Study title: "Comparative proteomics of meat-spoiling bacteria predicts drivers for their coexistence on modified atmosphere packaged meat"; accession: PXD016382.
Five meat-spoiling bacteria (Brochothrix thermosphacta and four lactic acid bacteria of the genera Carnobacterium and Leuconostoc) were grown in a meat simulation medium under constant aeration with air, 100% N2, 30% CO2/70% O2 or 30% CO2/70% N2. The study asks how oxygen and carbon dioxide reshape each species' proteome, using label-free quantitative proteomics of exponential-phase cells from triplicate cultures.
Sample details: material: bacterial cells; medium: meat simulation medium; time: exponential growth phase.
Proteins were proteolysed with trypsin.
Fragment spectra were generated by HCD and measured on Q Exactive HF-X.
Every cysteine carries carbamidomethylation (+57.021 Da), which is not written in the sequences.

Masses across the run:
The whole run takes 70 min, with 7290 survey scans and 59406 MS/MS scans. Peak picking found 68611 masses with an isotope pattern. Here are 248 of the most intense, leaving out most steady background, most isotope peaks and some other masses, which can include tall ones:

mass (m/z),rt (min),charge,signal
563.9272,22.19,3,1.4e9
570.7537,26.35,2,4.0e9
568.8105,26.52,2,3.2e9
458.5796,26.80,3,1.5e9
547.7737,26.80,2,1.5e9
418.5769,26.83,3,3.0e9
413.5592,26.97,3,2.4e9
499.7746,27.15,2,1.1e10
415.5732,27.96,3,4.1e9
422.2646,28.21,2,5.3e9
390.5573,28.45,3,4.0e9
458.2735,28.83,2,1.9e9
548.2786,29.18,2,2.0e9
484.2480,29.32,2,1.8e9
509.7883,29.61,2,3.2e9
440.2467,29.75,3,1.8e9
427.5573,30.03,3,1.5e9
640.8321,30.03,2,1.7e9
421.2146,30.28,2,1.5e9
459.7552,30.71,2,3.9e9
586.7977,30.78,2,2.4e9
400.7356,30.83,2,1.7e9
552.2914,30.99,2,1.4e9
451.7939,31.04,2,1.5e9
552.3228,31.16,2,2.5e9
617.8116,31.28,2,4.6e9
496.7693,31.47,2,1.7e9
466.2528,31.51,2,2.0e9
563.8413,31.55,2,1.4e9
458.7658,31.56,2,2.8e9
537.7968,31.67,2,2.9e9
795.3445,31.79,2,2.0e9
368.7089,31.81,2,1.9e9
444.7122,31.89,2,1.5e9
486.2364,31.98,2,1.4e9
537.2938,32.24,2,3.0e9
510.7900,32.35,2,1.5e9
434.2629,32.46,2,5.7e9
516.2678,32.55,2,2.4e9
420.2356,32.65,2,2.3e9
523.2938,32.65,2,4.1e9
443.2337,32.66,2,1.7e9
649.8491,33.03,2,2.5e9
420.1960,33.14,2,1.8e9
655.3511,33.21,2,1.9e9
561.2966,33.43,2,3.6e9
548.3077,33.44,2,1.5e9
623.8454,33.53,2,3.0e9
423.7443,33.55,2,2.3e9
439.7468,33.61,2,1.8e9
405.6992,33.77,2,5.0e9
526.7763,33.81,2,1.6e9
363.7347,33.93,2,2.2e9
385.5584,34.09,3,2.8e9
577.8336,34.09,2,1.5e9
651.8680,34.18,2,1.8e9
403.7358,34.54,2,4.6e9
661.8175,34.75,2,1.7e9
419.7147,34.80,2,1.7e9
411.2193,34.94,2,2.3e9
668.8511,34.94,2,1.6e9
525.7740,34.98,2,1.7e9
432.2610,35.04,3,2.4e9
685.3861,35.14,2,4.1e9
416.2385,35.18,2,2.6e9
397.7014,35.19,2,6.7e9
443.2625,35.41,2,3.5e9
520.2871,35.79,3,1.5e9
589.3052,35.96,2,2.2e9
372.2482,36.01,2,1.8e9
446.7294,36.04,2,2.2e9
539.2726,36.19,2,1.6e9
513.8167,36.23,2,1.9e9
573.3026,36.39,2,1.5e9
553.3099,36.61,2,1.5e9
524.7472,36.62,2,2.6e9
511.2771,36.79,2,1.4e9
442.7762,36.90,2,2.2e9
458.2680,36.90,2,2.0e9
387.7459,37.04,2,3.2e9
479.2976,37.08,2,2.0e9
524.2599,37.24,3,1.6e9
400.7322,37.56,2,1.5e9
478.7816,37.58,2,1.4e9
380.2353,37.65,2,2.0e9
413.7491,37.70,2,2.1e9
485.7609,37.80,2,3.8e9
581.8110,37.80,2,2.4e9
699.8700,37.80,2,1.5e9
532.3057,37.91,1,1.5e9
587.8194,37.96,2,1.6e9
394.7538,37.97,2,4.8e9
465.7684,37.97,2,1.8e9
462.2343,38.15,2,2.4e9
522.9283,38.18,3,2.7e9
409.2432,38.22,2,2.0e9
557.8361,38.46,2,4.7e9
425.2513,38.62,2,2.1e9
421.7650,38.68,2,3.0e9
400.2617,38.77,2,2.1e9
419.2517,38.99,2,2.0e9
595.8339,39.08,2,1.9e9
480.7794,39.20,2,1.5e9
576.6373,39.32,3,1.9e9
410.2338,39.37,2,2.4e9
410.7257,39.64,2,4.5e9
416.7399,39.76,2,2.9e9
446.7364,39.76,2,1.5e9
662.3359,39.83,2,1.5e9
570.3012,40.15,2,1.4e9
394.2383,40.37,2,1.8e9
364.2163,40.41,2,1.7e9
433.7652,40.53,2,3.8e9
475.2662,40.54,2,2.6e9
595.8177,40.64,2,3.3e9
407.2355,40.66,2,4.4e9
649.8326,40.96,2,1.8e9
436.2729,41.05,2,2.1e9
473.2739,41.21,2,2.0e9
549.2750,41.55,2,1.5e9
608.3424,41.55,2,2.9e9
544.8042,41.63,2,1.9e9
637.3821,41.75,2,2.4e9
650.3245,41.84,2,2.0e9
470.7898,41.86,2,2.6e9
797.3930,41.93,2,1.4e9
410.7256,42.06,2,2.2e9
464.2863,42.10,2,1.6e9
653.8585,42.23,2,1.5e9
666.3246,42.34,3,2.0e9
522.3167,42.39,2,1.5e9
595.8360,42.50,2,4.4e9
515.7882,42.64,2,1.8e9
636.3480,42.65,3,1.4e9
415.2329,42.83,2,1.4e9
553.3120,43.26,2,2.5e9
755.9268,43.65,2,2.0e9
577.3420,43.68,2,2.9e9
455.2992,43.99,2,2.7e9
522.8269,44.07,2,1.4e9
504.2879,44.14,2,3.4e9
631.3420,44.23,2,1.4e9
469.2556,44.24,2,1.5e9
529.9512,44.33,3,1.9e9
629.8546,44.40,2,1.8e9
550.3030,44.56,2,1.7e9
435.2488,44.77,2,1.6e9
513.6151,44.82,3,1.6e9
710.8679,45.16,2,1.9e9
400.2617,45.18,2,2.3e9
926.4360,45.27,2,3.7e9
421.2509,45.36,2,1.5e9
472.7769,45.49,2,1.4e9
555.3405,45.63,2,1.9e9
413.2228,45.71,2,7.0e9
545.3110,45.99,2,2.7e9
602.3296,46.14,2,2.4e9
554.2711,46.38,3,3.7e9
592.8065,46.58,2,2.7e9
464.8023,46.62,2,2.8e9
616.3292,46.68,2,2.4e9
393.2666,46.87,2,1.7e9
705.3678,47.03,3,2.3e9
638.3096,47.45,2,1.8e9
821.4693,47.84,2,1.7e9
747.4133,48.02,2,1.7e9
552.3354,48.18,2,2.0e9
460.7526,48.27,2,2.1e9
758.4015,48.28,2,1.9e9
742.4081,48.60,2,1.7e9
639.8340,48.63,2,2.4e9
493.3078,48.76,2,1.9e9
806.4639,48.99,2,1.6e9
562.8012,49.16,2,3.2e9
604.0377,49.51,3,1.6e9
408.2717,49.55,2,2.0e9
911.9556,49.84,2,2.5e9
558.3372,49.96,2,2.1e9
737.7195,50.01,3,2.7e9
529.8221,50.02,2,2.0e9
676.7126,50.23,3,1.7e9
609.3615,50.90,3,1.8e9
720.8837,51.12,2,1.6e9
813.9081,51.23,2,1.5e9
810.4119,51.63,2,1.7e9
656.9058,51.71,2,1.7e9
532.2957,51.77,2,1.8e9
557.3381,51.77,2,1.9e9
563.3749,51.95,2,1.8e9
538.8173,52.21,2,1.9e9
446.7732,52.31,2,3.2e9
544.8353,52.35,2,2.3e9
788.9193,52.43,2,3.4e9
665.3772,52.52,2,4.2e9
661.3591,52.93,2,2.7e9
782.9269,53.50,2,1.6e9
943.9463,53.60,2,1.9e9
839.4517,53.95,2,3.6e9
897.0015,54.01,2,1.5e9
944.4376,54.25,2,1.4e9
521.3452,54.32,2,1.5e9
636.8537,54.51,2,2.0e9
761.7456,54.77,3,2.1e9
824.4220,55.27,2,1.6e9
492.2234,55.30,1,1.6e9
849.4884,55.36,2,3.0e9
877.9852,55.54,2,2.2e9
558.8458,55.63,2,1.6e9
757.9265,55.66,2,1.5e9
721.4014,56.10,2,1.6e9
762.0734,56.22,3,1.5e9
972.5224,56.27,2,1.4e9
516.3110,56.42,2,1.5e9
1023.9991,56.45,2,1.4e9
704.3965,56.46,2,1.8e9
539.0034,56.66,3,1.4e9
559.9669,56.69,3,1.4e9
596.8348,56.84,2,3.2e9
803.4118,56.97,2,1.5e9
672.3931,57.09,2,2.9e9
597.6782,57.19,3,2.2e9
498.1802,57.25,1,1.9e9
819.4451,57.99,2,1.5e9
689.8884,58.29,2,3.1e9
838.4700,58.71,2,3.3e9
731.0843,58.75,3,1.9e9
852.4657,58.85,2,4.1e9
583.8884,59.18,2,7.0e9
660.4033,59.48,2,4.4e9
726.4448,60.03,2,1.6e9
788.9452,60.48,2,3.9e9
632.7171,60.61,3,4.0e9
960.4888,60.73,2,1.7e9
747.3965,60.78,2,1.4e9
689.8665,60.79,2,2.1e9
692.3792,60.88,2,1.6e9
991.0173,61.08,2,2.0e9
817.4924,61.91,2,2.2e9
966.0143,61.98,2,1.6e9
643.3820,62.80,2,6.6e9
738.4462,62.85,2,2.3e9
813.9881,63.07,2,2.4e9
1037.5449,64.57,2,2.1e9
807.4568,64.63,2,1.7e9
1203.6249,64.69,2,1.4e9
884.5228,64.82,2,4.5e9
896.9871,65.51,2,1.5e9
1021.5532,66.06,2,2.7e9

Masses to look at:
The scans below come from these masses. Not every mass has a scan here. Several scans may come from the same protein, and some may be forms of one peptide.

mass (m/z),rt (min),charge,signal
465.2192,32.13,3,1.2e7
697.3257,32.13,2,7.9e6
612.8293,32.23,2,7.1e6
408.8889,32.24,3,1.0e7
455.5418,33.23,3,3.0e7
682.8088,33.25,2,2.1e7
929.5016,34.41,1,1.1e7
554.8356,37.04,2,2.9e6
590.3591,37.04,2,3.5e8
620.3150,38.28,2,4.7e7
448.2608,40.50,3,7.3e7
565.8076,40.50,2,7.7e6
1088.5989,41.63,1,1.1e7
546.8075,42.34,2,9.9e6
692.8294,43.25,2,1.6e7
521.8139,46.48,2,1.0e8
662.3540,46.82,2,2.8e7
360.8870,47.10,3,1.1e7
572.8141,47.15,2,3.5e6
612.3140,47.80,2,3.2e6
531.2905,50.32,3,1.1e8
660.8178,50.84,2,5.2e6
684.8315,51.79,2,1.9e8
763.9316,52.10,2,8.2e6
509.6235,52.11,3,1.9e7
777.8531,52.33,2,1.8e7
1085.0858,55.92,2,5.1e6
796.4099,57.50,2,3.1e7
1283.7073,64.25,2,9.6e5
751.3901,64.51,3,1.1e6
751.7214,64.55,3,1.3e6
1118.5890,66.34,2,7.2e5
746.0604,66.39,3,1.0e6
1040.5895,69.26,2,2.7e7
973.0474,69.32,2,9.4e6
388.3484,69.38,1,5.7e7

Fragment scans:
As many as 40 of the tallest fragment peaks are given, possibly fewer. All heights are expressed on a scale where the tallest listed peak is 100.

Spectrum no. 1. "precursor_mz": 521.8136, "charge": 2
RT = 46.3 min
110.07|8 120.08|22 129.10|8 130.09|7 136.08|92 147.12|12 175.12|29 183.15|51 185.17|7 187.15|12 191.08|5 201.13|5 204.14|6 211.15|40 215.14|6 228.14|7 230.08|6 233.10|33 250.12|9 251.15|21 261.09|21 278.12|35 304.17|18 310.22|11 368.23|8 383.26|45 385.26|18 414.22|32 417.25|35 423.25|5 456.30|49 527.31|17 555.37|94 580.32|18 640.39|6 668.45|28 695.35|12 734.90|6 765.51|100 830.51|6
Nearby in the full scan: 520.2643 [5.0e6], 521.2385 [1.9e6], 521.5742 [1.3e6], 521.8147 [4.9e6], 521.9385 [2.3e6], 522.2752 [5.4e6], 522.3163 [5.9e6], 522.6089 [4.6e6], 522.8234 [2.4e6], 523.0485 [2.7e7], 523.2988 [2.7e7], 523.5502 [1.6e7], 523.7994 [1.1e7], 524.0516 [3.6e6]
Fragment matches: Imm-Y = 136.08, y1 = 175.12, internal PL-CO = 183.15, internal PL = 211.15, a2 = 250.12, b2-NH3 = 261.09, b2 = 278.12, internal PLV = 310.22, y3-NH3 = 368.23, y7++ = 383.26, y3 = 385.26, y4 = 456.30, y5 = 555.37, y6 = 668.45, y7 = 765.51
Putative peptide: YNPLVAPIR (confidence 99%)
Source protein: Alpha/beta hydrolase (BTBSAS_10145, A0A1D2K034)

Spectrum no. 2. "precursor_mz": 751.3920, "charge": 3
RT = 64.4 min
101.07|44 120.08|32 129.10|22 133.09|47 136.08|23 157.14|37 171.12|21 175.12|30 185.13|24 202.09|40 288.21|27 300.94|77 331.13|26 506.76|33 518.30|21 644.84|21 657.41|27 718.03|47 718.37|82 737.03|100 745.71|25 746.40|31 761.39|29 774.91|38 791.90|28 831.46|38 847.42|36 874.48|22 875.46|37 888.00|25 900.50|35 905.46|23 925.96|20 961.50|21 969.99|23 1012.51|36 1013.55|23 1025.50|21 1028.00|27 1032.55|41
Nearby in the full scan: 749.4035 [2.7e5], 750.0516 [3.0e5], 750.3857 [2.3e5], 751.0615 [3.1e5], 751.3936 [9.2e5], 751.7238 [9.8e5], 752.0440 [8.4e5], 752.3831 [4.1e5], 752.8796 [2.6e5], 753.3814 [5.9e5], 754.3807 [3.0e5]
Fragment matches: Imm-F = 120.08, Imm-Y = 136.08, y1 = 175.12, b2 = 202.09, y2 = 288.21, b3 = 331.13, y8++ = 506.76, y4 = 518.30, y10++ = 644.84, y11++ = 718.37, p-NH3+++ = 745.71, y6 = 746.40, y12++ = 774.91, y13++ = 831.46, y7 = 875.46, y14++ = 888.00, b8-CH4SO = 900.50, y15++ = 961.50, y8 = 1012.51
Putative peptide: SNEM(ox)LLIFYLHELDTEIR (confidence 99%)
Source protein: DNA mismatch repair protein MutH (CNY62_00600, A0A291KD57)

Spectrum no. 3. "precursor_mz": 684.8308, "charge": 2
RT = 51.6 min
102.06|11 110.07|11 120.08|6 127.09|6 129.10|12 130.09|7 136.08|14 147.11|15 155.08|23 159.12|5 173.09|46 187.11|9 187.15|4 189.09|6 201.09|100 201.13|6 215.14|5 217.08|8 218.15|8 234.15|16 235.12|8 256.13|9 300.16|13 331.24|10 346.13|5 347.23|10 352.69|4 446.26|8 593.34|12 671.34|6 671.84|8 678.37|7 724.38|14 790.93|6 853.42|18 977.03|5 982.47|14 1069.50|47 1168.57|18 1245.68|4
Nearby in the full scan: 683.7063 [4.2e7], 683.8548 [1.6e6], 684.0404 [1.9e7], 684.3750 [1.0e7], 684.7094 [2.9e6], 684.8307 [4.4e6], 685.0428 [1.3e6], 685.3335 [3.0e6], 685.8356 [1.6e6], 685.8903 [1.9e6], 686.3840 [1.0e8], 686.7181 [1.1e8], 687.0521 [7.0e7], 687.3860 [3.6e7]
Fragment matches: Imm-E = 102.06, Imm-F = 120.08, y1-H2O = 129.10, y1-NH3 = 130.09, y1 = 147.11, internal VS-CO = 159.12, a2 = 173.09, internal VS = 187.11, internal SE-CO = 189.09, b2 = 201.09, y2-NH3 = 201.13, internal SE = 217.08, y2 = 218.15, b3 = 300.16, y3 = 331.24, internal SEE = 346.13, y5 = 593.34, y6 = 724.38, y7 = 853.42, y8 = 982.47, y9 = 1069.50, y10 = 1168.57
Putative peptide: AEVSEEMFDLAK (confidence 99%)
Source protein: Asparagine--tRNA ligase (asnC, A0A1D2K913)

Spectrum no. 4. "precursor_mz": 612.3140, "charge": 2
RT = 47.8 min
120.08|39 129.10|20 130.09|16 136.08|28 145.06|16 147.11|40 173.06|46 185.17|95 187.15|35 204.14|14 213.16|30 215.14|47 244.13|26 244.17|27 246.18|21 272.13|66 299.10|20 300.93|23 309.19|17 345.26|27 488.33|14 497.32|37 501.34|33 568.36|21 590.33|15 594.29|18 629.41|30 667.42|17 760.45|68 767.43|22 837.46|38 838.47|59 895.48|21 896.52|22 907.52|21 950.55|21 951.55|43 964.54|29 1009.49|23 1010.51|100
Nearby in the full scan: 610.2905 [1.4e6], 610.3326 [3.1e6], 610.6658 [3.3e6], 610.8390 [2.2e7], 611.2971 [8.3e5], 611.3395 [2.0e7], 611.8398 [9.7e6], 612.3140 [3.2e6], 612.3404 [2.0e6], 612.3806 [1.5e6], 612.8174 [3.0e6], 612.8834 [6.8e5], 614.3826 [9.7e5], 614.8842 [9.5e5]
Fragment matches: Imm-F = 120.08, y1-H2O = 129.10, y1-NH3 = 130.09, a2 = 145.06, y1 = 147.11, b2 = 173.06, y2 = 246.18, b4-H2O = 299.10, y3 = 345.26, y5 = 501.34, y6 = 629.41, y7 = 760.45, y8 = 907.52, y9 = 964.54
Putative peptide: DGSGFMQGVVVK (confidence 90%)
Source protein: Asparagine--tRNA ligase (asnC, A0A1D2K913)

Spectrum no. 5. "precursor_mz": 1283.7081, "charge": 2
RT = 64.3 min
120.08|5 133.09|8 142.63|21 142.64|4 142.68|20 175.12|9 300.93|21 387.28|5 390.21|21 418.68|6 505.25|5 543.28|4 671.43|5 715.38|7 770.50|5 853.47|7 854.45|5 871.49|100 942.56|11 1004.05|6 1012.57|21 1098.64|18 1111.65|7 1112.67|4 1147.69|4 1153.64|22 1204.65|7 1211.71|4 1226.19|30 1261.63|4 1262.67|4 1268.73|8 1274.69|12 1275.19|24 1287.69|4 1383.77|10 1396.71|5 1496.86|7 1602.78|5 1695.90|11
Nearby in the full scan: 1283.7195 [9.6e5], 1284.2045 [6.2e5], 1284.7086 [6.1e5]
Fragment matches: Imm-F = 120.08, y1 = 175.12, y3 = 390.21, y4 = 505.25, b5 = 543.28, y7-H2O = 853.47, y7-NH3 = 854.45, y7 = 871.49, y18-NH3++ = 1004.05, y18++ = 1012.57, b11 = 1147.69, y22++ = 1226.19, y10 = 1261.63, p-H2O++ = 1274.69, p-NH3++ = 1275.19, b16 = 1695.90
Putative peptide: DLSNLPPALIISAQFDPLRDQSR (confidence 90%)
Source protein: Alpha/beta hydrolase (BTBSAS_10145, A0A1D2K034)

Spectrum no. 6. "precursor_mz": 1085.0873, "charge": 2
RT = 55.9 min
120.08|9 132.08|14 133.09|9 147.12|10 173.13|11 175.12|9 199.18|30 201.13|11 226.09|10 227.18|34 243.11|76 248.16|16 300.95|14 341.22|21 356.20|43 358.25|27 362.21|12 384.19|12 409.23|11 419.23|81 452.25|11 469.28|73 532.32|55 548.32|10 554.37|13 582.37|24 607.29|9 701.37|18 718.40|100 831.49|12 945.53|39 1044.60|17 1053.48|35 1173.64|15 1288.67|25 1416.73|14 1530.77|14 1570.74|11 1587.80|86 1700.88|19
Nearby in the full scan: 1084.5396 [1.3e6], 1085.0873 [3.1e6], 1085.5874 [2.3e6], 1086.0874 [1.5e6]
Fragment matches: y1 = 147.12, a2 = 199.18, b2 = 227.18, internal NQ = 243.11, y2 = 248.16, b3 = 341.22, internal INQ = 356.20, y3 = 362.21, y4 = 419.23, b4-NH3 = 452.25, b4 = 469.28, y5 = 532.32, a5 = 554.37, b5 = 582.37, y6-NH3 = 701.37, y6 = 718.40, y7 = 831.49, y8 = 945.53, y9 = 1044.60, y10 = 1173.64, y11 = 1288.67, y12 = 1416.73, y13 = 1530.77, y14 = 1587.80, y15 = 1700.88
Putative peptide: LINQIGNQDEVNIWLGNTK (confidence 99%)
Source protein: DNA mismatch repair protein MutH (CNY62_00600, A0A291KD57)

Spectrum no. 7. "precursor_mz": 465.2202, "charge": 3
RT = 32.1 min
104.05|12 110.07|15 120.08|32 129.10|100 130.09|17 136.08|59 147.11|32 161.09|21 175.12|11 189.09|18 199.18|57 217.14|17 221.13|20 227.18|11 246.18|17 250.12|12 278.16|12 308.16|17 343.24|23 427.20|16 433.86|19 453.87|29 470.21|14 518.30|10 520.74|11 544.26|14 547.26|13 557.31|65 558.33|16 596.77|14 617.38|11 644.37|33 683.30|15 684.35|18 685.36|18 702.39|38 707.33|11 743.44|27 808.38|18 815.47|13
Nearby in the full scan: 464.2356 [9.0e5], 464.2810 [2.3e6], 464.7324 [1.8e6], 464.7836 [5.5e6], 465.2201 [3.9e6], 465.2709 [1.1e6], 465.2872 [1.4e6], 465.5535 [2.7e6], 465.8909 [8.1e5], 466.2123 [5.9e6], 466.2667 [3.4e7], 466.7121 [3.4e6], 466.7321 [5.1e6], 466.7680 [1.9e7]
Fragment matches: Imm-M = 104.05, Imm-H = 110.07, y1-H2O = 129.10, y1-NH3 = 130.09, Imm-Y = 136.08, y1 = 147.11, y2 = 278.16, y11+++ = 427.20, y7++ = 470.21, y8++ = 520.74, y4 = 544.26, y9-H2O++ = 547.26, y5 = 707.33, y6 = 808.38
Putative peptide: NPAATMTYHEMK (confidence 99%)
Source protein: Ribonuclease P protein component (rnpA, A0A1D2JZ89)

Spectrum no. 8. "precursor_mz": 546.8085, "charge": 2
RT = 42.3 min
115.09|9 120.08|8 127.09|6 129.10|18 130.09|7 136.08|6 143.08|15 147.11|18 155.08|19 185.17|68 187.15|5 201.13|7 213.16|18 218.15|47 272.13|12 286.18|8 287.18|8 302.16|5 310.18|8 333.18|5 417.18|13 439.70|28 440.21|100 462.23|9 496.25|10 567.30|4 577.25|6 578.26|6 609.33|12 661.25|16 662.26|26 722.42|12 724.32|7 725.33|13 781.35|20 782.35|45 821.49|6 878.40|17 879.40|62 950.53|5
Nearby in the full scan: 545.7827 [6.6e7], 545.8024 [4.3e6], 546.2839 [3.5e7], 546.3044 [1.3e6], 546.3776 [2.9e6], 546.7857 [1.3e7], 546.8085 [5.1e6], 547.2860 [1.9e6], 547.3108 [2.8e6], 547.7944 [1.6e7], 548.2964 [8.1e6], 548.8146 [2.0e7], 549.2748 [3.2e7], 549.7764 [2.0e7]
Fragment matches: a2 = 115.09, y1-H2O = 129.10, y1-NH3 = 130.09, Imm-Y = 136.08, b2 = 143.08, y1 = 147.11, b3 = 272.13, y2 = 310.18, y4 = 496.25, y5 = 609.33, y6 = 722.42, y7 = 821.49, y8 = 950.53
Putative peptide: AAEVIIGEYK (confidence 99%)
Source protein: N-acetyltransferase (CNY62_00750, A0A1D2LUK0)

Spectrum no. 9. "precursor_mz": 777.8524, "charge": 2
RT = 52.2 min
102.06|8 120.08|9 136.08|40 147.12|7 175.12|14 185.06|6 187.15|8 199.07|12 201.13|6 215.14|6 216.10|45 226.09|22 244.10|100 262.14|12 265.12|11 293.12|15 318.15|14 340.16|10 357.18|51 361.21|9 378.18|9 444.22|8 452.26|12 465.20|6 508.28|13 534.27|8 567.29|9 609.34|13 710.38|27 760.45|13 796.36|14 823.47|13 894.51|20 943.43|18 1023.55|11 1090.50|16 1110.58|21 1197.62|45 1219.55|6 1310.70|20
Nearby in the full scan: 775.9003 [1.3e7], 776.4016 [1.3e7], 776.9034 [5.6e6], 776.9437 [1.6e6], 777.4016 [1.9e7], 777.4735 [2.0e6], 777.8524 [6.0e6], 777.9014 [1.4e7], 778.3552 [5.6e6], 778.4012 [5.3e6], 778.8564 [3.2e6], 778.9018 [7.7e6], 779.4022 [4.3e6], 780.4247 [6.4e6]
Fragment matches: Imm-E = 102.06, Imm-F = 120.08, Imm-Y = 136.08, y1 = 147.12, b3-H2O = 318.15, y4 = 452.26, b4 = 465.20, y5 = 567.29, y7 = 796.36, y8 = 943.43, y9 = 1090.50, y10 = 1219.55
Putative peptide: ATYEFFNDN(deam)GFTK (confidence 98%)
Source protein: Asparagine--tRNA ligase (asnC, A0A1D2K913)

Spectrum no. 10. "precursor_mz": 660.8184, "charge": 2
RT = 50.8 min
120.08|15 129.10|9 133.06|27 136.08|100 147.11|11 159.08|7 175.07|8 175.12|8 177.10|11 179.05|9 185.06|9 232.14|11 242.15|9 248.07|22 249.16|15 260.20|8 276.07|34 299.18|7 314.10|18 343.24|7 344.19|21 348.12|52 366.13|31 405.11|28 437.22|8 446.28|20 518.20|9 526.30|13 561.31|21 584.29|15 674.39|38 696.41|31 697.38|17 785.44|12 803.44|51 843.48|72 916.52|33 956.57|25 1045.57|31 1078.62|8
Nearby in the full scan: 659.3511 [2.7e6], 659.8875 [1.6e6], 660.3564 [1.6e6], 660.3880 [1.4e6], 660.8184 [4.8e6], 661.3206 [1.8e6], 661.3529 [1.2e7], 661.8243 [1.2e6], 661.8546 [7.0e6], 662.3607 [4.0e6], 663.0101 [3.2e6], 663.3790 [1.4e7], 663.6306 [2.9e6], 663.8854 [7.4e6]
Fragment matches: y1 = 175.12, y2 = 232.14, a2 = 248.07, b2 = 276.07, b3 = 405.11, y4 = 446.28, b4 = 518.20, y5 = 561.31, y6 = 674.39, y7 = 803.44, y8 = 916.52, y9 = 1045.57
Putative peptide: N(deam)CELELDTLGR (confidence 99%)
Source protein: Asparagine--tRNA ligase (asnC, A0A1D2K913)

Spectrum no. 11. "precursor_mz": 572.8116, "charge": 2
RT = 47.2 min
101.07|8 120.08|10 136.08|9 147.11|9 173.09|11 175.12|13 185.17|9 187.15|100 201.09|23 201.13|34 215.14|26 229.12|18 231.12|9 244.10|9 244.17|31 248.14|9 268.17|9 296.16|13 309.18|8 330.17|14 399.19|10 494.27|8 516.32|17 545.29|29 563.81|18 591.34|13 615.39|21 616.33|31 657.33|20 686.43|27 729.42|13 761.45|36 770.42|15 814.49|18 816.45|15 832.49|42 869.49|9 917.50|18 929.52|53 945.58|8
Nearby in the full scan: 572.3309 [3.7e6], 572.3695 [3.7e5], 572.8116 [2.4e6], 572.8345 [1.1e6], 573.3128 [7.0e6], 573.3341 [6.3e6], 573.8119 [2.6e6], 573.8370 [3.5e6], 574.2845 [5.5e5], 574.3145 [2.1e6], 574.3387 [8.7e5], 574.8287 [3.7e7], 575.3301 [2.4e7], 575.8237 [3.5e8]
Fragment matches: a1 = 101.07, Imm-F = 120.08, Imm-Y = 136.08, y1 = 147.11, y2 = 244.17, a2 = 248.14, y4 = 494.27, p-H2O++ = 563.81, y5 = 657.33, y6 = 770.42, y7 = 869.49
Putative peptide: QFVIYSYPK (confidence 99%)
Source protein: Ribonuclease P protein component (rnpA, A0A1D2JZ89)
Probable co-eluting peptide: TLDQAVEVLR [z=2] - y1 = 175.12, b2 = 215.14, b3 = 330.17, y4 = 516.32, y5 = 615.39, y6 = 686.43, y7 = 814.49, y8 = 929.52

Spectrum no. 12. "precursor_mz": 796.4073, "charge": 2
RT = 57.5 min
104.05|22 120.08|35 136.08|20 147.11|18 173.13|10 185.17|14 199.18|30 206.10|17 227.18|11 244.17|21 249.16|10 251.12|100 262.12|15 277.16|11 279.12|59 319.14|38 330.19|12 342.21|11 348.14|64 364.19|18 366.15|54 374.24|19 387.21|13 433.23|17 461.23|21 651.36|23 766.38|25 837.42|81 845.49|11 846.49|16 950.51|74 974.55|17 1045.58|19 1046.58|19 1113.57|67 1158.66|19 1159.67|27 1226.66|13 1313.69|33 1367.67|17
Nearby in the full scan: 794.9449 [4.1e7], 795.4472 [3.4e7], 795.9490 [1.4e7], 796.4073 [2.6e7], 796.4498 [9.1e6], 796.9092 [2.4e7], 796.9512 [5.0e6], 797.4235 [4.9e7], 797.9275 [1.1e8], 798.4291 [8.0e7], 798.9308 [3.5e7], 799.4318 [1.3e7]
Fragment matches: Imm-M = 104.05, Imm-F = 120.08, Imm-Y = 136.08, y1 = 147.11, internal LY-CO = 249.16, a2 = 251.12, internal LY = 277.16, b2 = 279.12, b3-H2O = 348.14, internal SLY = 364.19, b3 = 366.15, y3 = 374.24, b4-H2O = 461.23, y5 = 651.36, y6 = 766.38, y7 = 837.42, y8 = 950.51, y9 = 1113.57, y10 = 1226.66, y11 = 1313.69
Putative peptide: MFSLYIADNYNLK (confidence 99%)
Source protein: Alpha/beta hydrolase (BTBSAS_10145, A0A1D2K034)

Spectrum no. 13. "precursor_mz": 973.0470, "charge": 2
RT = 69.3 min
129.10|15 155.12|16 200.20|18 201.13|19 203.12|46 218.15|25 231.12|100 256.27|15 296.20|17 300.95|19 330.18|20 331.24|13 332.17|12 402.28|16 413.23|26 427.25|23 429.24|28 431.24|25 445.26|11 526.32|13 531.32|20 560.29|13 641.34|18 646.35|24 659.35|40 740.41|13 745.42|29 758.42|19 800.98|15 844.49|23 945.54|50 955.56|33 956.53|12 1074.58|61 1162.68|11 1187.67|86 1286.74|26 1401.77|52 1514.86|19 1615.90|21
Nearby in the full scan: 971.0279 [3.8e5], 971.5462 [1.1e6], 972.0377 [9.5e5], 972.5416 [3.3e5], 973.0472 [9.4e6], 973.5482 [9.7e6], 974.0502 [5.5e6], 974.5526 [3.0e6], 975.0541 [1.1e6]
Fragment matches: y1-H2O = 129.10, y2-NH3 = 201.13, a2 = 203.12, y2 = 218.15, b2 = 231.12, y3 = 331.24, internal MVT = 332.17, y4 = 402.28, b4-H2O = 413.23, internal VTLD = 429.24, b4 = 431.24, internal MVTL = 445.26, b5-H2O = 526.32, y5 = 531.32, b6-H2O = 641.34, y6 = 646.35, b6 = 659.35, b7-H2O = 740.41, y7 = 745.42, b7 = 758.42, y8 = 844.49, y9 = 945.54, y10 = 1074.58, y11 = 1187.67, y12 = 1286.74, y13 = 1401.77, y14 = 1514.86, y15 = 1615.90
Putative peptide: VMVTLDVLETVVDEAIAK (confidence 99%)
Source protein: GTP cyclohydrolase 1 type 2 homolog (BTBSAS_230030, A0A2X0Q454)

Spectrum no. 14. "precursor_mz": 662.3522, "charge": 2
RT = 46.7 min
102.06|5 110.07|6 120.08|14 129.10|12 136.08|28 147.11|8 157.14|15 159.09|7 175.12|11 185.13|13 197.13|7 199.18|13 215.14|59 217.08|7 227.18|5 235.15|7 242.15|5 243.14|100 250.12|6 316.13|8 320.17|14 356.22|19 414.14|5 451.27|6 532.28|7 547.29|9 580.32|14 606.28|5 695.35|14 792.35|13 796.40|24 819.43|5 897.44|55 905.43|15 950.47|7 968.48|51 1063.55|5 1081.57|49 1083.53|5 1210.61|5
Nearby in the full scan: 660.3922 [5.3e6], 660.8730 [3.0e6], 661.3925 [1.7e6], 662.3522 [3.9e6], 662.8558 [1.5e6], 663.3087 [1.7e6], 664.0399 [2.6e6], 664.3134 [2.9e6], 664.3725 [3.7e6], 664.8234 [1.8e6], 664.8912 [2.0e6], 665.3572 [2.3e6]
Fragment matches: Imm-E = 102.06, Imm-Y = 136.08, internal LA-CO = 157.14, y1 = 175.12, internal LA = 185.13, a2 = 215.14, internal TD = 217.08, b2 = 243.14, b3 = 356.22, y3 = 451.27, y9-H2O++ = 532.28, y4 = 580.32, y5 = 695.35, y6 = 796.40, y7 = 897.44, y8-H2O = 950.47, y8 = 968.48, y9-H2O = 1063.55, y9 = 1081.57, y10 = 1210.61
Putative peptide: LELATTDEYIR (confidence 99%)
Source protein: Holliday junction branch migration complex subunit RuvA (ruvA, A0A1D2L474)

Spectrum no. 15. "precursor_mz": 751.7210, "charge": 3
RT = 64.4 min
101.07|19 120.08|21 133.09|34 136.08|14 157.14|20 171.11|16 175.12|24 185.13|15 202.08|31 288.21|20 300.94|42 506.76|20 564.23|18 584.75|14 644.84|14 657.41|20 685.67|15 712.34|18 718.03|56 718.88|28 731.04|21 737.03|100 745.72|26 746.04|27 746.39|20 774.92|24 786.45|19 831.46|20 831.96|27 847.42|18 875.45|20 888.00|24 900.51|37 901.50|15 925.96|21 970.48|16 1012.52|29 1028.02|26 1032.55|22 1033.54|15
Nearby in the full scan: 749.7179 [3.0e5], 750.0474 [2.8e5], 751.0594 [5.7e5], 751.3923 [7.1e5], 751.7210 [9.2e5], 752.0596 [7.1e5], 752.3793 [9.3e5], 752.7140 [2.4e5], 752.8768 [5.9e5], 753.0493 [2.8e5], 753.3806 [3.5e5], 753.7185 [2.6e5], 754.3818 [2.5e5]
Fragment matches: Imm-F = 120.08, Imm-Y = 136.08, y1 = 175.12, b2 = 202.08, y2 = 288.21, y8++ = 506.76, y10++ = 644.84, p-NH3+++ = 745.72, y12++ = 774.92, y13++ = 831.46, y13++ isotope = 831.96, y7 = 875.45, y14++ = 888.00, y8 = 1012.52
Putative peptide: SNEM(ox)LLIFYLHELDTEIR with an M+1 precursor (confidence 75%) / SN(deam)EM(ox)LLIFYLHELDTEIR (confidence 25%)
Deamidation and a 13C precursor both add about 1 Da.
Source protein: DNA mismatch repair protein MutH (CNY62_00600, A0A291KD57)

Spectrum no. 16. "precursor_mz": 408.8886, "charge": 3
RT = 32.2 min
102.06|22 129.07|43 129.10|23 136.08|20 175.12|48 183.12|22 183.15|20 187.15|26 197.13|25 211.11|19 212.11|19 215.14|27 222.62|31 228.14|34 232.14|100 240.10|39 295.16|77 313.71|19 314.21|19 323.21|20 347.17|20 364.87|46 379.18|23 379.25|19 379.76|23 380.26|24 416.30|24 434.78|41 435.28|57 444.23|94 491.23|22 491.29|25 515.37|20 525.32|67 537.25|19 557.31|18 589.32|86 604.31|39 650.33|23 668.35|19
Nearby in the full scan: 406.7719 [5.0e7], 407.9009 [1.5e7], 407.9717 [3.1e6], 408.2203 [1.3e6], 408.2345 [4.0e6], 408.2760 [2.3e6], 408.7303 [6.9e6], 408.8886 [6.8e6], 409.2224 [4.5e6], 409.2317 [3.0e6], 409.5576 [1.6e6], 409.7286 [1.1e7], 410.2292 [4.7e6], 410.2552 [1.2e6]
Fragment matches: y1 = 175.12, y4++ = 222.62, y2 = 232.14, y3 = 347.17, y4 = 444.23, b5-H2O = 537.25, y5 = 557.31, b6-H2O = 650.33, b6 = 668.35
Putative peptide: QHSTTILPDGR (confidence 99%)
Source protein: DNA mismatch repair protein MutH (CNY62_00600, A0A291KD57)

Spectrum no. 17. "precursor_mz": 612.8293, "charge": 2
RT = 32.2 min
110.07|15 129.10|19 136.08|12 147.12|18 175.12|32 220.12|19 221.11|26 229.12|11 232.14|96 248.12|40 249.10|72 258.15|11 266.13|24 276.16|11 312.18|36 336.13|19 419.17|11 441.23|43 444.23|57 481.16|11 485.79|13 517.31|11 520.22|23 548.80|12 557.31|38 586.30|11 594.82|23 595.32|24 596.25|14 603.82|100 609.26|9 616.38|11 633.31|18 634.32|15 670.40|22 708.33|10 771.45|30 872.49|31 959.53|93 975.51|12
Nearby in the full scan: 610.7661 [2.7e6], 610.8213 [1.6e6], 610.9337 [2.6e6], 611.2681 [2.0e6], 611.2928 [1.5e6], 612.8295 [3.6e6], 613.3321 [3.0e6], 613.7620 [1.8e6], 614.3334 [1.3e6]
The same neutral mass as scan 16, in a different charge state and at about the same time. Recurring here: that scan's y1, y2, y4 and y5.
Fragment matches: Imm-H = 110.07, y1 = 175.12, y2 = 232.14, b2-H2O = 248.12, b2-NH3 = 249.10, b2 = 266.13, b3-NH3 = 336.13, y4 = 444.23, y10++ = 548.80, y5 = 557.31, p-H2O++ = 603.82, y6 = 670.40, y7 = 771.45, y8 = 872.49, y9 = 959.53, b9-H2O = 975.51
Putative peptide: QHSTTILPDGR (confidence 99%)
Source protein: DNA mismatch repair protein MutH (CNY62_00600, A0A291KD57)

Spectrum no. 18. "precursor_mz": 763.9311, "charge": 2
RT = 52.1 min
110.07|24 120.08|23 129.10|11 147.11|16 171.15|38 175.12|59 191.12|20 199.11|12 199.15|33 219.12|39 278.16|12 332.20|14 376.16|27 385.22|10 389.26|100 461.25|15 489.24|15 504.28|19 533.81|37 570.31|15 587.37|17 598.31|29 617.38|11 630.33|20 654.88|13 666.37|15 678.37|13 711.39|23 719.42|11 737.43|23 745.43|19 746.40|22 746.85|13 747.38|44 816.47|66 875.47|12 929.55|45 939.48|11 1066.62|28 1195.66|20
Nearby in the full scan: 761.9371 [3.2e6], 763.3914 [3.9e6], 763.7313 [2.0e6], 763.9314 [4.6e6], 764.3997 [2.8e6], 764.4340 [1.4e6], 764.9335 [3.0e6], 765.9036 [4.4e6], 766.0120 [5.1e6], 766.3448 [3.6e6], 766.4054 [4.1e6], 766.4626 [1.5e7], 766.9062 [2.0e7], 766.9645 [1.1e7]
Fragment matches: Imm-H = 110.07, Imm-F = 120.08, y1 = 175.12, a2 = 191.12, b2 = 219.12, b3 = 332.20, y3-H2O = 385.22, b4 = 461.25, y4 = 504.28, y9++ = 533.81, y11++ = 654.88, b6 = 711.39, y6 = 745.43, y7 = 816.47, y8 = 929.55, y9 = 1066.62, y10 = 1195.66
Putative peptide: AFIEHLAQLTVER (confidence 99%)
Source protein: N-acetyltransferase (CNY62_00750, A0A1D2LUK0)

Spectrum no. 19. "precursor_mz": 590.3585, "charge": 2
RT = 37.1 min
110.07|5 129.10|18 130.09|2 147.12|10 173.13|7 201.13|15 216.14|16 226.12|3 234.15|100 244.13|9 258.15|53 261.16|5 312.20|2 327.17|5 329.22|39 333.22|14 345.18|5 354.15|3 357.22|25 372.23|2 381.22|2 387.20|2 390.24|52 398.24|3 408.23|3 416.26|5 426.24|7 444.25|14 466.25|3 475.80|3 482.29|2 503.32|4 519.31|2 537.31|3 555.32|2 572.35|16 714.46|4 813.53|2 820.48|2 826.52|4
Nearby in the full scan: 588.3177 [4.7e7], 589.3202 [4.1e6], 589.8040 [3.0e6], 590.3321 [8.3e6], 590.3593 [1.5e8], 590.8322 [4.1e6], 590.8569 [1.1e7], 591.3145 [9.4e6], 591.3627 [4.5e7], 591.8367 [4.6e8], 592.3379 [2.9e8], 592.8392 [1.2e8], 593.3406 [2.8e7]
Fragment matches: Imm-H = 110.07, y1-H2O = 129.10, y1-NH3 = 130.09, y1 = 147.12, y2-NH3 = 244.13, y2 = 261.16, b5 = 466.25, y8++ = 475.80, y9++ = 519.31, y6 = 714.46, y7 = 813.53, b8 = 820.48
Putative peptide: AASHVLQLVNK (confidence 90%)
Source protein: Alpha/beta hydrolase (BTBSAS_10145, A0A1D2K034)

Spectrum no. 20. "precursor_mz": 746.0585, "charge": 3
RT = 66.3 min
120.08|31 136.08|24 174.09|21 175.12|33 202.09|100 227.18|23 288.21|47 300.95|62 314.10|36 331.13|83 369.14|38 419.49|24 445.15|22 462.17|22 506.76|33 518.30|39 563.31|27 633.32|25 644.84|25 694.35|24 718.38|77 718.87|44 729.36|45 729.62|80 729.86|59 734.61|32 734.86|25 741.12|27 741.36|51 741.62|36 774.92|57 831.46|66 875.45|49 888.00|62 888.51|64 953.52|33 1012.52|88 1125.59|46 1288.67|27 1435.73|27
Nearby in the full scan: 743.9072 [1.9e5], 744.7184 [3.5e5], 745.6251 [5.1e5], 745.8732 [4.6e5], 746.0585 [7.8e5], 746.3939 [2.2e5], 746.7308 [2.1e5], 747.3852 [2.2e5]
Against scan 2, the neutral mass is about 16.00 Da lighter. Recurring here: scan 2's y7, y8, y8++, y10++, y11++, y12++, y13++ and y14++. Moved by the same mass, divided by the ion's charge: scan 2's y15++ to 953.52.
Fragment matches: Imm-F = 120.08, Imm-Y = 136.08, a2 = 174.09, y1 = 175.12, b2 = 202.09, internal LL = 227.18, y2 = 288.21, b3-NH3 = 314.10, b3 = 331.13, b4-NH3 = 445.15, b4 = 462.17, y8++ = 506.76, y4 = 518.30, y9++ = 563.31, y5 = 633.32, y10++ = 644.84, y11++ = 718.38, y6-NH3 = 729.36, y12++ = 774.92, y13++ = 831.46, y7 = 875.45, y14++ = 888.00, y15++ = 953.52, y8 = 1012.52, y9 = 1125.59, y10 = 1288.67, y11 = 1435.73
Putative peptide: SNEMLLIFYLHELDTEIR (confidence 99%)
Source protein: DNA mismatch repair protein MutH (CNY62_00600, A0A291KD57)

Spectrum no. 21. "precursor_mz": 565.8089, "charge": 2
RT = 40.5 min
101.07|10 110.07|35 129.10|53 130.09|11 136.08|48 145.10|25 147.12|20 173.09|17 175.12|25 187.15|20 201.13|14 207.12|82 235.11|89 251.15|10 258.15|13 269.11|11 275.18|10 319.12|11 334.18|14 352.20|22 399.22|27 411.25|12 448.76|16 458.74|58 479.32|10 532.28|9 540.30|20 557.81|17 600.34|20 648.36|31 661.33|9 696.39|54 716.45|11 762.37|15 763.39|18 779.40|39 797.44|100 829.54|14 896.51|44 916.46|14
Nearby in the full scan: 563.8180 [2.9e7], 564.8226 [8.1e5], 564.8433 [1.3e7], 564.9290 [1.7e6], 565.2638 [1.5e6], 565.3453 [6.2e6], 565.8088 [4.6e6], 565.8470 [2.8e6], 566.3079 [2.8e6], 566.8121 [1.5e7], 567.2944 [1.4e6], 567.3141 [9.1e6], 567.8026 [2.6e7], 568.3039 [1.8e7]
Fragment matches: Imm-H = 110.07, Imm-Y = 136.08, y1 = 175.12, internal VT = 201.13, a2 = 207.12, b2 = 235.11, internal VTG = 258.15, b3 = 334.18, y7++ = 399.22, y3 = 411.25, y8++ = 448.76, y4 = 540.30, y6 = 696.39, y7 = 797.44, y8 = 896.51
Putative peptide: AYVTGVEHVR (confidence 99%)
Source protein: Asparagine--tRNA ligase (asnC, A0A1D2K913)

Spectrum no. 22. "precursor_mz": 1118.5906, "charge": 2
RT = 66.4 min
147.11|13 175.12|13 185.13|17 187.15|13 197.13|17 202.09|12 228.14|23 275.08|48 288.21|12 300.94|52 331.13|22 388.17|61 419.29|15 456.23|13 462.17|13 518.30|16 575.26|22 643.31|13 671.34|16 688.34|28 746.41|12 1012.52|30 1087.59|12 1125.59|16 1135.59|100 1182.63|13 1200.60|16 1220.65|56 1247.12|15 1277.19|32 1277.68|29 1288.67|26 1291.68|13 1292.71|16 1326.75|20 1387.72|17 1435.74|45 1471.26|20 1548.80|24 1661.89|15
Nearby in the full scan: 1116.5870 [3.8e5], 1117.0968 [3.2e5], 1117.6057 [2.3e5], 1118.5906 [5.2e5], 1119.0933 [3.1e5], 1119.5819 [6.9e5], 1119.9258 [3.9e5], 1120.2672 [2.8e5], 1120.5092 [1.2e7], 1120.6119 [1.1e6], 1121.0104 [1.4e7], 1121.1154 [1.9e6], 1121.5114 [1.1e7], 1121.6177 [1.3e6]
The same neutral mass as scan 20, in a different charge state and at about the same time. Recurring here: that scan's b4, y1, y2, y4, y8, y9, y10 and y11.
Fragment matches: y1 = 175.12, b2 = 202.09, y2 = 288.21, b3 = 331.13, b4 = 462.17, y4 = 518.30, b5 = 575.26, b6 = 688.34, y6 = 746.41, y8 = 1012.52, y9 = 1125.59, y10 = 1288.67, y11 = 1435.74, y13 = 1661.89
Putative peptide: SNEMLLIFYLHELDTEIR (confidence 99%)
Source protein: DNA mismatch repair protein MutH (CNY62_00600, A0A291KD57)

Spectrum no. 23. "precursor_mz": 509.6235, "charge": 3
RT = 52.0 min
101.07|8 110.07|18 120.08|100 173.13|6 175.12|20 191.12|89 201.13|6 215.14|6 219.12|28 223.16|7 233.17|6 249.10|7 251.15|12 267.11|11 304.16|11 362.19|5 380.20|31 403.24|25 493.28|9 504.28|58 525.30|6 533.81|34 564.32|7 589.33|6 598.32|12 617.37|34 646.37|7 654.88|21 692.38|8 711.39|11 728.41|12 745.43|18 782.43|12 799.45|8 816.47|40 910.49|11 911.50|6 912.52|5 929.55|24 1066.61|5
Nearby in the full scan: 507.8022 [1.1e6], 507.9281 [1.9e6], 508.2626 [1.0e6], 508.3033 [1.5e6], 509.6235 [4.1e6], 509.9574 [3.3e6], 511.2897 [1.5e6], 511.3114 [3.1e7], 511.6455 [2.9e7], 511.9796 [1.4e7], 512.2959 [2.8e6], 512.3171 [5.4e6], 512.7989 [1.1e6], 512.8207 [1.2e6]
The same neutral mass as scan 18, in a different charge state and at about the same time. Shared peaks include that scan's y1, y4, y6, y7, y8, y9, y9++ and y11++.
Fragment matches: Imm-Q = 101.07, Imm-H = 110.07, Imm-F = 120.08, internal TV-CO = 173.13, y1 = 175.12, a2 = 191.12, internal TV = 201.13, internal LT = 215.14, b2 = 219.12, internal HL-CO = 223.16, internal EH-H2O = 249.10, internal HL = 251.15, internal EH = 267.11, y2 = 304.16, internal IEH-H2O = 362.19, internal IEH = 380.20, y3 = 403.24, internal IEHL = 493.28, y4 = 504.28, y9-NH3++ = 525.30, y9++ = 533.81, y10-H2O++ = 589.33, y5 = 617.37, y11++ = 654.88, b6 = 711.39, y12++ = 728.41, y6 = 745.43, b7 = 782.43, y7 = 816.47, b8 = 910.49, y8-NH3 = 912.52, y8 = 929.55, y9 = 1066.61
Putative peptide: AFIEHLAQLTVER (confidence 99%)
Source protein: N-acetyltransferase (CNY62_00750, A0A1D2LUK0)

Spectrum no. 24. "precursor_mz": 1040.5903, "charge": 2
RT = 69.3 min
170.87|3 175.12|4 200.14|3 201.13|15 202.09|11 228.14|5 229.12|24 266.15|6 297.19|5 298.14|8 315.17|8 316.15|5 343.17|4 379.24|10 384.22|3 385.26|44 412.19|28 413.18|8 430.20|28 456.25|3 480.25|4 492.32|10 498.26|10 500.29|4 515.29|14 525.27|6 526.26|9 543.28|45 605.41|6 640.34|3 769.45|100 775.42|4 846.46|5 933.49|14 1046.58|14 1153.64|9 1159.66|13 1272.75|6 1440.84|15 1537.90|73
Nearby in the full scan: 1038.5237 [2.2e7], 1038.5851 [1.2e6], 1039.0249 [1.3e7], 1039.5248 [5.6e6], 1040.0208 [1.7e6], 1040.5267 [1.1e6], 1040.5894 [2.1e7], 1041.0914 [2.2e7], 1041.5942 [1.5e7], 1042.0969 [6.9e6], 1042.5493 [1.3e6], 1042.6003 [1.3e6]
Against scan 5, this peptide measures about 486.24 Da lighter. Shared peaks include scan 5's b5 and y1. Moved by the same mass, divided by the ion's charge: that scan's y7 to 385.26 (y3 here), y18++ to 769.45 (y14++ here).
Fragment matches: y1 = 175.12, internal NL-CO = 200.14, a2 = 201.13, internal SN = 202.09, internal NL = 228.14, b2 = 229.12, internal PPA = 266.15, b3-H2O = 298.14, internal LSN = 315.17, b3 = 316.15, internal LPPA = 379.24, y3 = 385.26, b4-H2O = 412.19, b4-NH3 = 413.18, b4 = 430.20, internal PPALI = 492.32, y4 = 500.29, a5 = 515.29, b5-H2O = 525.27, b5-NH3 = 526.26, b5 = 543.28, internal PPALII = 605.41, b6 = 640.34, y14++ = 769.45, y6 = 775.42, y7 = 846.46, y8 = 933.49, y9 = 1046.58, y10 = 1159.66, y11 = 1272.75, y13 = 1440.84, y14 = 1537.90
Putative peptide: DLSNLPPALIISAQFDPLR (confidence 99%)
Source protein: Alpha/beta hydrolase (BTBSAS_10145, A0A1D2K034)

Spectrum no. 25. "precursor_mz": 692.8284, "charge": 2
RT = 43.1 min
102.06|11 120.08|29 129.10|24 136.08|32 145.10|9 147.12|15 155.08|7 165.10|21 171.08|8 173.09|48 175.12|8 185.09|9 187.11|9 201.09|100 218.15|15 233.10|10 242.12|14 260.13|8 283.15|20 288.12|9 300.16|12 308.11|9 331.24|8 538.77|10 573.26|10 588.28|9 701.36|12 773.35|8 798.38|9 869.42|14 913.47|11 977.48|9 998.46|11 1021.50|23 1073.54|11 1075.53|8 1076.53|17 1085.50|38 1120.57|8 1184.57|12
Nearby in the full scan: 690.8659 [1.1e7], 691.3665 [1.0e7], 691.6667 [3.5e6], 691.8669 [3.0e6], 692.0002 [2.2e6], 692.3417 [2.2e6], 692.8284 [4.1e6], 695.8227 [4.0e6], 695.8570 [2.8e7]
Against scan 3, this peptide measures about 16.00 Da heavier. The peaks in common include that scan's b2, b3, y1, y2 and y3. Shifted by that mass: that scan's y7 to 869.42, y8 to 998.46, y9 to 1085.50, y10 to 1184.57.
Fragment matches: Imm-E = 102.06, Imm-F = 120.08, y1-H2O = 129.10, y1 = 147.12, a2 = 173.09, internal VS = 187.11, b2 = 201.09, y2 = 218.15, b3 = 300.16, y3 = 331.24, y7 = 869.42, y8 = 998.46, y9-CH4SO = 1021.50, y9 = 1085.50, y10-CH4SO = 1120.57, y10 = 1184.57
Putative peptide: AEVSEEM(ox)FDLAK (confidence 99%)
Source protein: Asparagine--tRNA ligase (asnC, A0A1D2K913)

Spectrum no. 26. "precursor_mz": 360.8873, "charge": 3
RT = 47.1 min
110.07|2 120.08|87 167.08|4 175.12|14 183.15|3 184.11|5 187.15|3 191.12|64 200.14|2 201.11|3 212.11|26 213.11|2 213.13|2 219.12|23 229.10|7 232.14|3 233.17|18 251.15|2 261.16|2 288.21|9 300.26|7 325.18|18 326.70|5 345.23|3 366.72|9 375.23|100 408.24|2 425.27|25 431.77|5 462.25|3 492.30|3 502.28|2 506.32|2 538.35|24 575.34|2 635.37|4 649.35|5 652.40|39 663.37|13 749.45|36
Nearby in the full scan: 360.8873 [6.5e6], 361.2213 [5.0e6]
Fragment matches: Imm-H = 110.07, Imm-F = 120.08, y1 = 175.12, internal PN-CO = 184.11, a2 = 191.12, b2-H2O = 201.11, internal PN = 212.11, b2 = 219.12, internal FI-CO = 233.17, internal IH = 251.15, internal FI = 261.16, y2 = 288.21, y5++ = 326.70, y6-NH3++ = 366.72, y6++ = 375.23, y3-NH3 = 408.24, y3 = 425.27, y7++ = 431.77, internal PNIH = 462.25, y4 = 538.35, internal PNIHI = 575.34, y5-NH3 = 635.37, y5 = 652.40, y6 = 749.45
Putative peptide: AFIPNIHIR (confidence 99%)
Source protein: DNA mismatch repair protein MutH (CNY62_00600, A0A291KD57)

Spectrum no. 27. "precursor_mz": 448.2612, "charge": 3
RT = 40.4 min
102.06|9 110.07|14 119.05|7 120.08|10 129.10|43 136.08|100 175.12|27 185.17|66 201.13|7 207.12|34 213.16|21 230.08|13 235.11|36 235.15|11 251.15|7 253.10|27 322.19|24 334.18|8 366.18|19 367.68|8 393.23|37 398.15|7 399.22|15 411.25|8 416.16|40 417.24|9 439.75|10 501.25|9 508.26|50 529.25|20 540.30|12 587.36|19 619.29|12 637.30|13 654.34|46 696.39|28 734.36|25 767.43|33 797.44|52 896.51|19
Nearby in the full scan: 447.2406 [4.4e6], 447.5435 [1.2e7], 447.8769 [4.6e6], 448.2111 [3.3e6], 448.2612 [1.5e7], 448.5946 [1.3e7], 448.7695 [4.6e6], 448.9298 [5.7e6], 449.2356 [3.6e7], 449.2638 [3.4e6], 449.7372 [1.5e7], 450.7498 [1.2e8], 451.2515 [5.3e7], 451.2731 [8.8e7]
Relative to scan 21, this peptide measures about 212.16 Da heavier. The two peak together, so the shorter may have broken off the longer in the ion source. The peaks in common include that scan's y1, y3, y4, y6, y7, y7++ and y8.
Fragment matches: Imm-E = 102.06, Imm-H = 110.07, Imm-Y = 136.08, y1 = 175.12, a2 = 185.17, b2 = 213.16, internal VAY = 334.18, internal VEH = 366.18, y7++ = 399.22, y3 = 411.25, y8-H2O++ = 439.75, y4 = 540.30, y6 = 696.39, y7 = 797.44, y8 = 896.51
Putative peptide: LVAYVTGVEHVR (confidence 99%)
Source protein: Asparagine--tRNA ligase (asnC, A0A1D2K913)

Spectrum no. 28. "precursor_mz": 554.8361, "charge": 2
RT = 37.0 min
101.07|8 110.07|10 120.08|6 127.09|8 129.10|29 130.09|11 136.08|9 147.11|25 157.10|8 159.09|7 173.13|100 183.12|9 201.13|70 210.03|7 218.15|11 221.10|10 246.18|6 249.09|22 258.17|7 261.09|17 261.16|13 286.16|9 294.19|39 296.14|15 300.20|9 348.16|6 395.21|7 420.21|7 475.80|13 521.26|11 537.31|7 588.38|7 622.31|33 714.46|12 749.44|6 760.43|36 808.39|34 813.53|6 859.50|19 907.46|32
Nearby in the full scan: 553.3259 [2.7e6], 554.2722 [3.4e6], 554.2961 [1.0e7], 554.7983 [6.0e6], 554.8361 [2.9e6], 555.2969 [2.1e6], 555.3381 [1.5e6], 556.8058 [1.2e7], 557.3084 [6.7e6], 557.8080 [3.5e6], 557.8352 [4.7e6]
Compared with scan 19, the neutral mass is about 71.04 Da lighter. The two peak together, so the shorter may have broken off the longer in the ion source. The peaks in common include scan 19's y1, y2, y6, y7 and y8++. Moved by the same mass: scan 19's b5 to 395.21 (b4 here), b8 to 749.44 (b7 here).
Fragment matches: Imm-Q = 101.07, Imm-H = 110.07, y1-H2O = 129.10, y1-NH3 = 130.09, y1 = 147.11, y2 = 261.16, b3 = 296.14, b4 = 395.21, y8++ = 475.80, y6 = 714.46, b7 = 749.44, y7 = 813.53
Putative peptide: ASHVLQLVNK (confidence 99%)
Source protein: Alpha/beta hydrolase (BTBSAS_10145, A0A1D2K034)

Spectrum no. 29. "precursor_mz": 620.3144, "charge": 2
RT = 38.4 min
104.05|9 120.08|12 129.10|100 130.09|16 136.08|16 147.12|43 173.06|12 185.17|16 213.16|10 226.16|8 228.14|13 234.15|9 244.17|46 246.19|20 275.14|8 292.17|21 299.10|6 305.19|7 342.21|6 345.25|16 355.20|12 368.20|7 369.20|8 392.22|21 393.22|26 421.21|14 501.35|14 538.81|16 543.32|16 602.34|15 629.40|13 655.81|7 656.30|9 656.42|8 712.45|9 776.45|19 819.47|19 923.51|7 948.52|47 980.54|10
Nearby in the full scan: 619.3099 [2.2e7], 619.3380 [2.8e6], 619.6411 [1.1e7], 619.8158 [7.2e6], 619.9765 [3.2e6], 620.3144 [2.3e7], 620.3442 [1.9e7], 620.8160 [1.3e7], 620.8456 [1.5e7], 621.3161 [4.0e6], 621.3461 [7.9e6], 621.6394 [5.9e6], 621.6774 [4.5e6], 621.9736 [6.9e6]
Against scan 4, this peptide measures about 16.00 Da heavier. Shared peaks include scan 4's b2, y1, y2, y3, y5 and y6. Moved by the same mass: scan 4's y7 to 776.45, y8 to 923.51, y9 to 980.54.
Fragment matches: Imm-M = 104.05, Imm-F = 120.08, y1-H2O = 129.10, y1-NH3 = 130.09, y1 = 147.12, b2 = 173.06, y2 = 246.19, b4-H2O = 299.10, y3 = 345.25, y5 = 501.35, y6 = 629.40, y7-CH4SO = 712.45, y7 = 776.45, y8 = 923.51, y9 = 980.54
Putative peptide: DGSGFM(ox)QGVVVK (confidence 99%)
Source protein: Asparagine--tRNA ligase (asnC, A0A1D2K913)

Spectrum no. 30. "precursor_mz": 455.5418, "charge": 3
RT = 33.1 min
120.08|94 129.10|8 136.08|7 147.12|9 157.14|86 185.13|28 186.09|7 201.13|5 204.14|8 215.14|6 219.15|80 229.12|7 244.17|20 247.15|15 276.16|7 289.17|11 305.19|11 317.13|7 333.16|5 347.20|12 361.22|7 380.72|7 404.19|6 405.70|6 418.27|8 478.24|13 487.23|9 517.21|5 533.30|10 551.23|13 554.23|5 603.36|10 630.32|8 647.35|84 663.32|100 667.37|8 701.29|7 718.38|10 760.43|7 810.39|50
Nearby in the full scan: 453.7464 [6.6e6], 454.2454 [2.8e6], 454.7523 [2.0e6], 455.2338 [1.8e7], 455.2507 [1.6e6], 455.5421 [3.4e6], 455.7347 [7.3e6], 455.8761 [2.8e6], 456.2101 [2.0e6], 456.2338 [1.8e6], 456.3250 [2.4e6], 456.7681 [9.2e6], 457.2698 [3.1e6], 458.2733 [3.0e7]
Fragment matches: Imm-F = 120.08, y2 = 289.17, y3 = 404.19, y4-CH4SO = 487.23, y4 = 551.23, b5 = 554.23, b6 = 701.29
Putative peptide: EHGTEFLM(ox)DNR (confidence 99%)
Source protein: Asparagine--tRNA ligase (asnC, A0A1D2K913)
Probable co-eluting peptide: VFGQMAEK [z=2] - y1 = 147.12, b2 = 247.15, y2 = 276.16, y3 = 347.20, y4 = 478.24, y6 = 663.32, y7 = 810.39

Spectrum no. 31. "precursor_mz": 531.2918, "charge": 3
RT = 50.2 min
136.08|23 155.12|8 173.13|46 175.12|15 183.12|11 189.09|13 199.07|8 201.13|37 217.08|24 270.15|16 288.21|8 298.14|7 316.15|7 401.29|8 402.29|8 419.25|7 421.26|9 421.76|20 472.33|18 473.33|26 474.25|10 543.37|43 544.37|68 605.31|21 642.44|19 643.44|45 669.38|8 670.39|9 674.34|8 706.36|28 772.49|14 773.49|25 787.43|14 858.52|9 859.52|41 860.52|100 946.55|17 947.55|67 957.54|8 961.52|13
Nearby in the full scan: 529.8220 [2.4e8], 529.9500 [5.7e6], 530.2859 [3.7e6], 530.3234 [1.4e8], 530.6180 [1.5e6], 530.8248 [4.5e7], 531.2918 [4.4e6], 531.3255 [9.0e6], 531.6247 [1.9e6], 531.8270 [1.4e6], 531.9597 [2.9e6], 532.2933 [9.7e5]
Fragment matches: y1 = 175.12, a2 = 189.09, b2-H2O = 199.07, b2 = 217.08, y5 = 605.31, b6 = 674.34, y6 = 706.36, b7 = 787.43
Putative peptide: DTSKLELVTGEFPR (confidence 90%)
Source protein: Asparagine--tRNA ligase (asnC, A0A1D2K913)
Probable co-eluting peptide: LSSEVAAILR [z=2] - b2 = 201.13, y2 = 288.21, y3 = 401.29, y4 = 472.33, y5 = 543.37, y6 = 642.44, y8 = 858.52

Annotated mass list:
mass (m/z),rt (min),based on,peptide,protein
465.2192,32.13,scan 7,NPAATMTYHEMK,rnpA
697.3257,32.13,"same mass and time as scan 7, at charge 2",NPAATMTYHEMK,rnpA
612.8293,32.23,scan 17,QHSTTILPDGR,DNA mismatch repair protein MutH (A0A291KD57)
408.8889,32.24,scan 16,QHSTTILPDGR,DNA mismatch repair protein MutH (A0A291KD57)
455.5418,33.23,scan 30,EHGTEFLM(ox)DNR,asnC
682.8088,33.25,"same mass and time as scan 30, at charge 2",EHGTEFLM(ox)DNR,asnC
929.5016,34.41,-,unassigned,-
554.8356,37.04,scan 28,ASHVLQLVNK,Alpha/beta hydrolase (A0A1D2K034)
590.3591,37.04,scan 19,AASHVLQLVNK,Alpha/beta hydrolase (A0A1D2K034)
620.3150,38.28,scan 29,DGSGFM(ox)QGVVVK,asnC
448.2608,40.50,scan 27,LVAYVTGVEHVR,asnC
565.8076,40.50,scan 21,AYVTGVEHVR,asnC
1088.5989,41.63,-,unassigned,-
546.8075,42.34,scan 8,AAEVIIGEYK,N-acetyltransferase (A0A1D2LUK0)
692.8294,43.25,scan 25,AEVSEEM(ox)FDLAK,asnC
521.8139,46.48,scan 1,YNPLVAPIR,Alpha/beta hydrolase (A0A1D2K034)
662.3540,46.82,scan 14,LELATTDEYIR,ruvA
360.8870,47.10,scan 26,AFIPNIHIR,DNA mismatch repair protein MutH (A0A291KD57)
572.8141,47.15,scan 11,QFVIYSYPK,rnpA
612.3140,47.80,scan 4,DGSGFMQGVVVK,asnC
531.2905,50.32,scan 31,DTSKLELVTGEFPR,asnC
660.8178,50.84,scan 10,N(deam)CELELDTLGR,asnC
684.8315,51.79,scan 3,AEVSEEMFDLAK,asnC
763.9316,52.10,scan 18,AFIEHLAQLTVER,N-acetyltransferase (A0A1D2LUK0)
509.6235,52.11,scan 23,AFIEHLAQLTVER,N-acetyltransferase (A0A1D2LUK0)
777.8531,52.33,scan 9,ATYEFFNDN(deam)GFTK,asnC
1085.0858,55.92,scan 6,LINQIGNQDEVNIWLGNTK,DNA mismatch repair protein MutH (A0A291KD57)
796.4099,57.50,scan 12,MFSLYIADNYNLK,Alpha/beta hydrolase (A0A1D2K034)
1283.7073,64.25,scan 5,DLSNLPPALIISAQFDPLRDQSR,Alpha/beta hydrolase (A0A1D2K034)
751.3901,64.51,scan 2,SNEM(ox)LLIFYLHELDTEIR,DNA mismatch repair protein MutH (A0A291KD57)
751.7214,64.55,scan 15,SNEM(ox)LLIFYLHELDTEIR with an M+1 precursor (uncertain),DNA mismatch repair protein MutH (A0A291KD57)
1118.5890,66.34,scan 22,SNEMLLIFYLHELDTEIR,DNA mismatch repair protein MutH (A0A291KD57)
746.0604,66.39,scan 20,SNEMLLIFYLHELDTEIR,DNA mismatch repair protein MutH (A0A291KD57)
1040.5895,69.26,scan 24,DLSNLPPALIISAQFDPLR,Alpha/beta hydrolase (A0A1D2K034)
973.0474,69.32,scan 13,VMVTLDVLETVVDEAIAK,GTP cyclohydrolase 1 type 2 homolog (A0A2X0Q454)
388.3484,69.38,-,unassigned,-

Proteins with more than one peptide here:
- Scans 1, 5, 12, 19, 24 and 28: 6 peptides of Alpha/beta hydrolase (BTBSAS_10145, A0A1D2K034). These scans cover residues 256-277, 280-302 and 334-344 of its 347 residues.
- Scans 2, 6, 15, 16, 17, 20, 22 and 26: 4 peptides of DNA mismatch repair protein MutH (CNY62_00600, A0A291KD57). These scans cover residues 40-58, 140-157, 440-448 and 454-464 of its 483 residues.
- Scans 3, 4, 9, 10, 21, 25, 27, 29, 30 and 31: 8 peptides of Asparagine--tRNA ligase (asnC, A0A1D2K913). These scans cover residues 38-61, 107-117, 139-151, 252-276 and 405-416 of its 430 residues.
- Scans 7 and 11: 2 peptides of Ribonuclease P protein component (rnpA, A0A1D2JZ89). These scans cover residues 27-35 and 89-100 of its 118 residues.
- Scans 8, 18 and 23: 2 peptides of N-acetyltransferase (CNY62_00750, A0A1D2LUK0). These scans cover residues 52-61 and 102-114 of its 165 residues.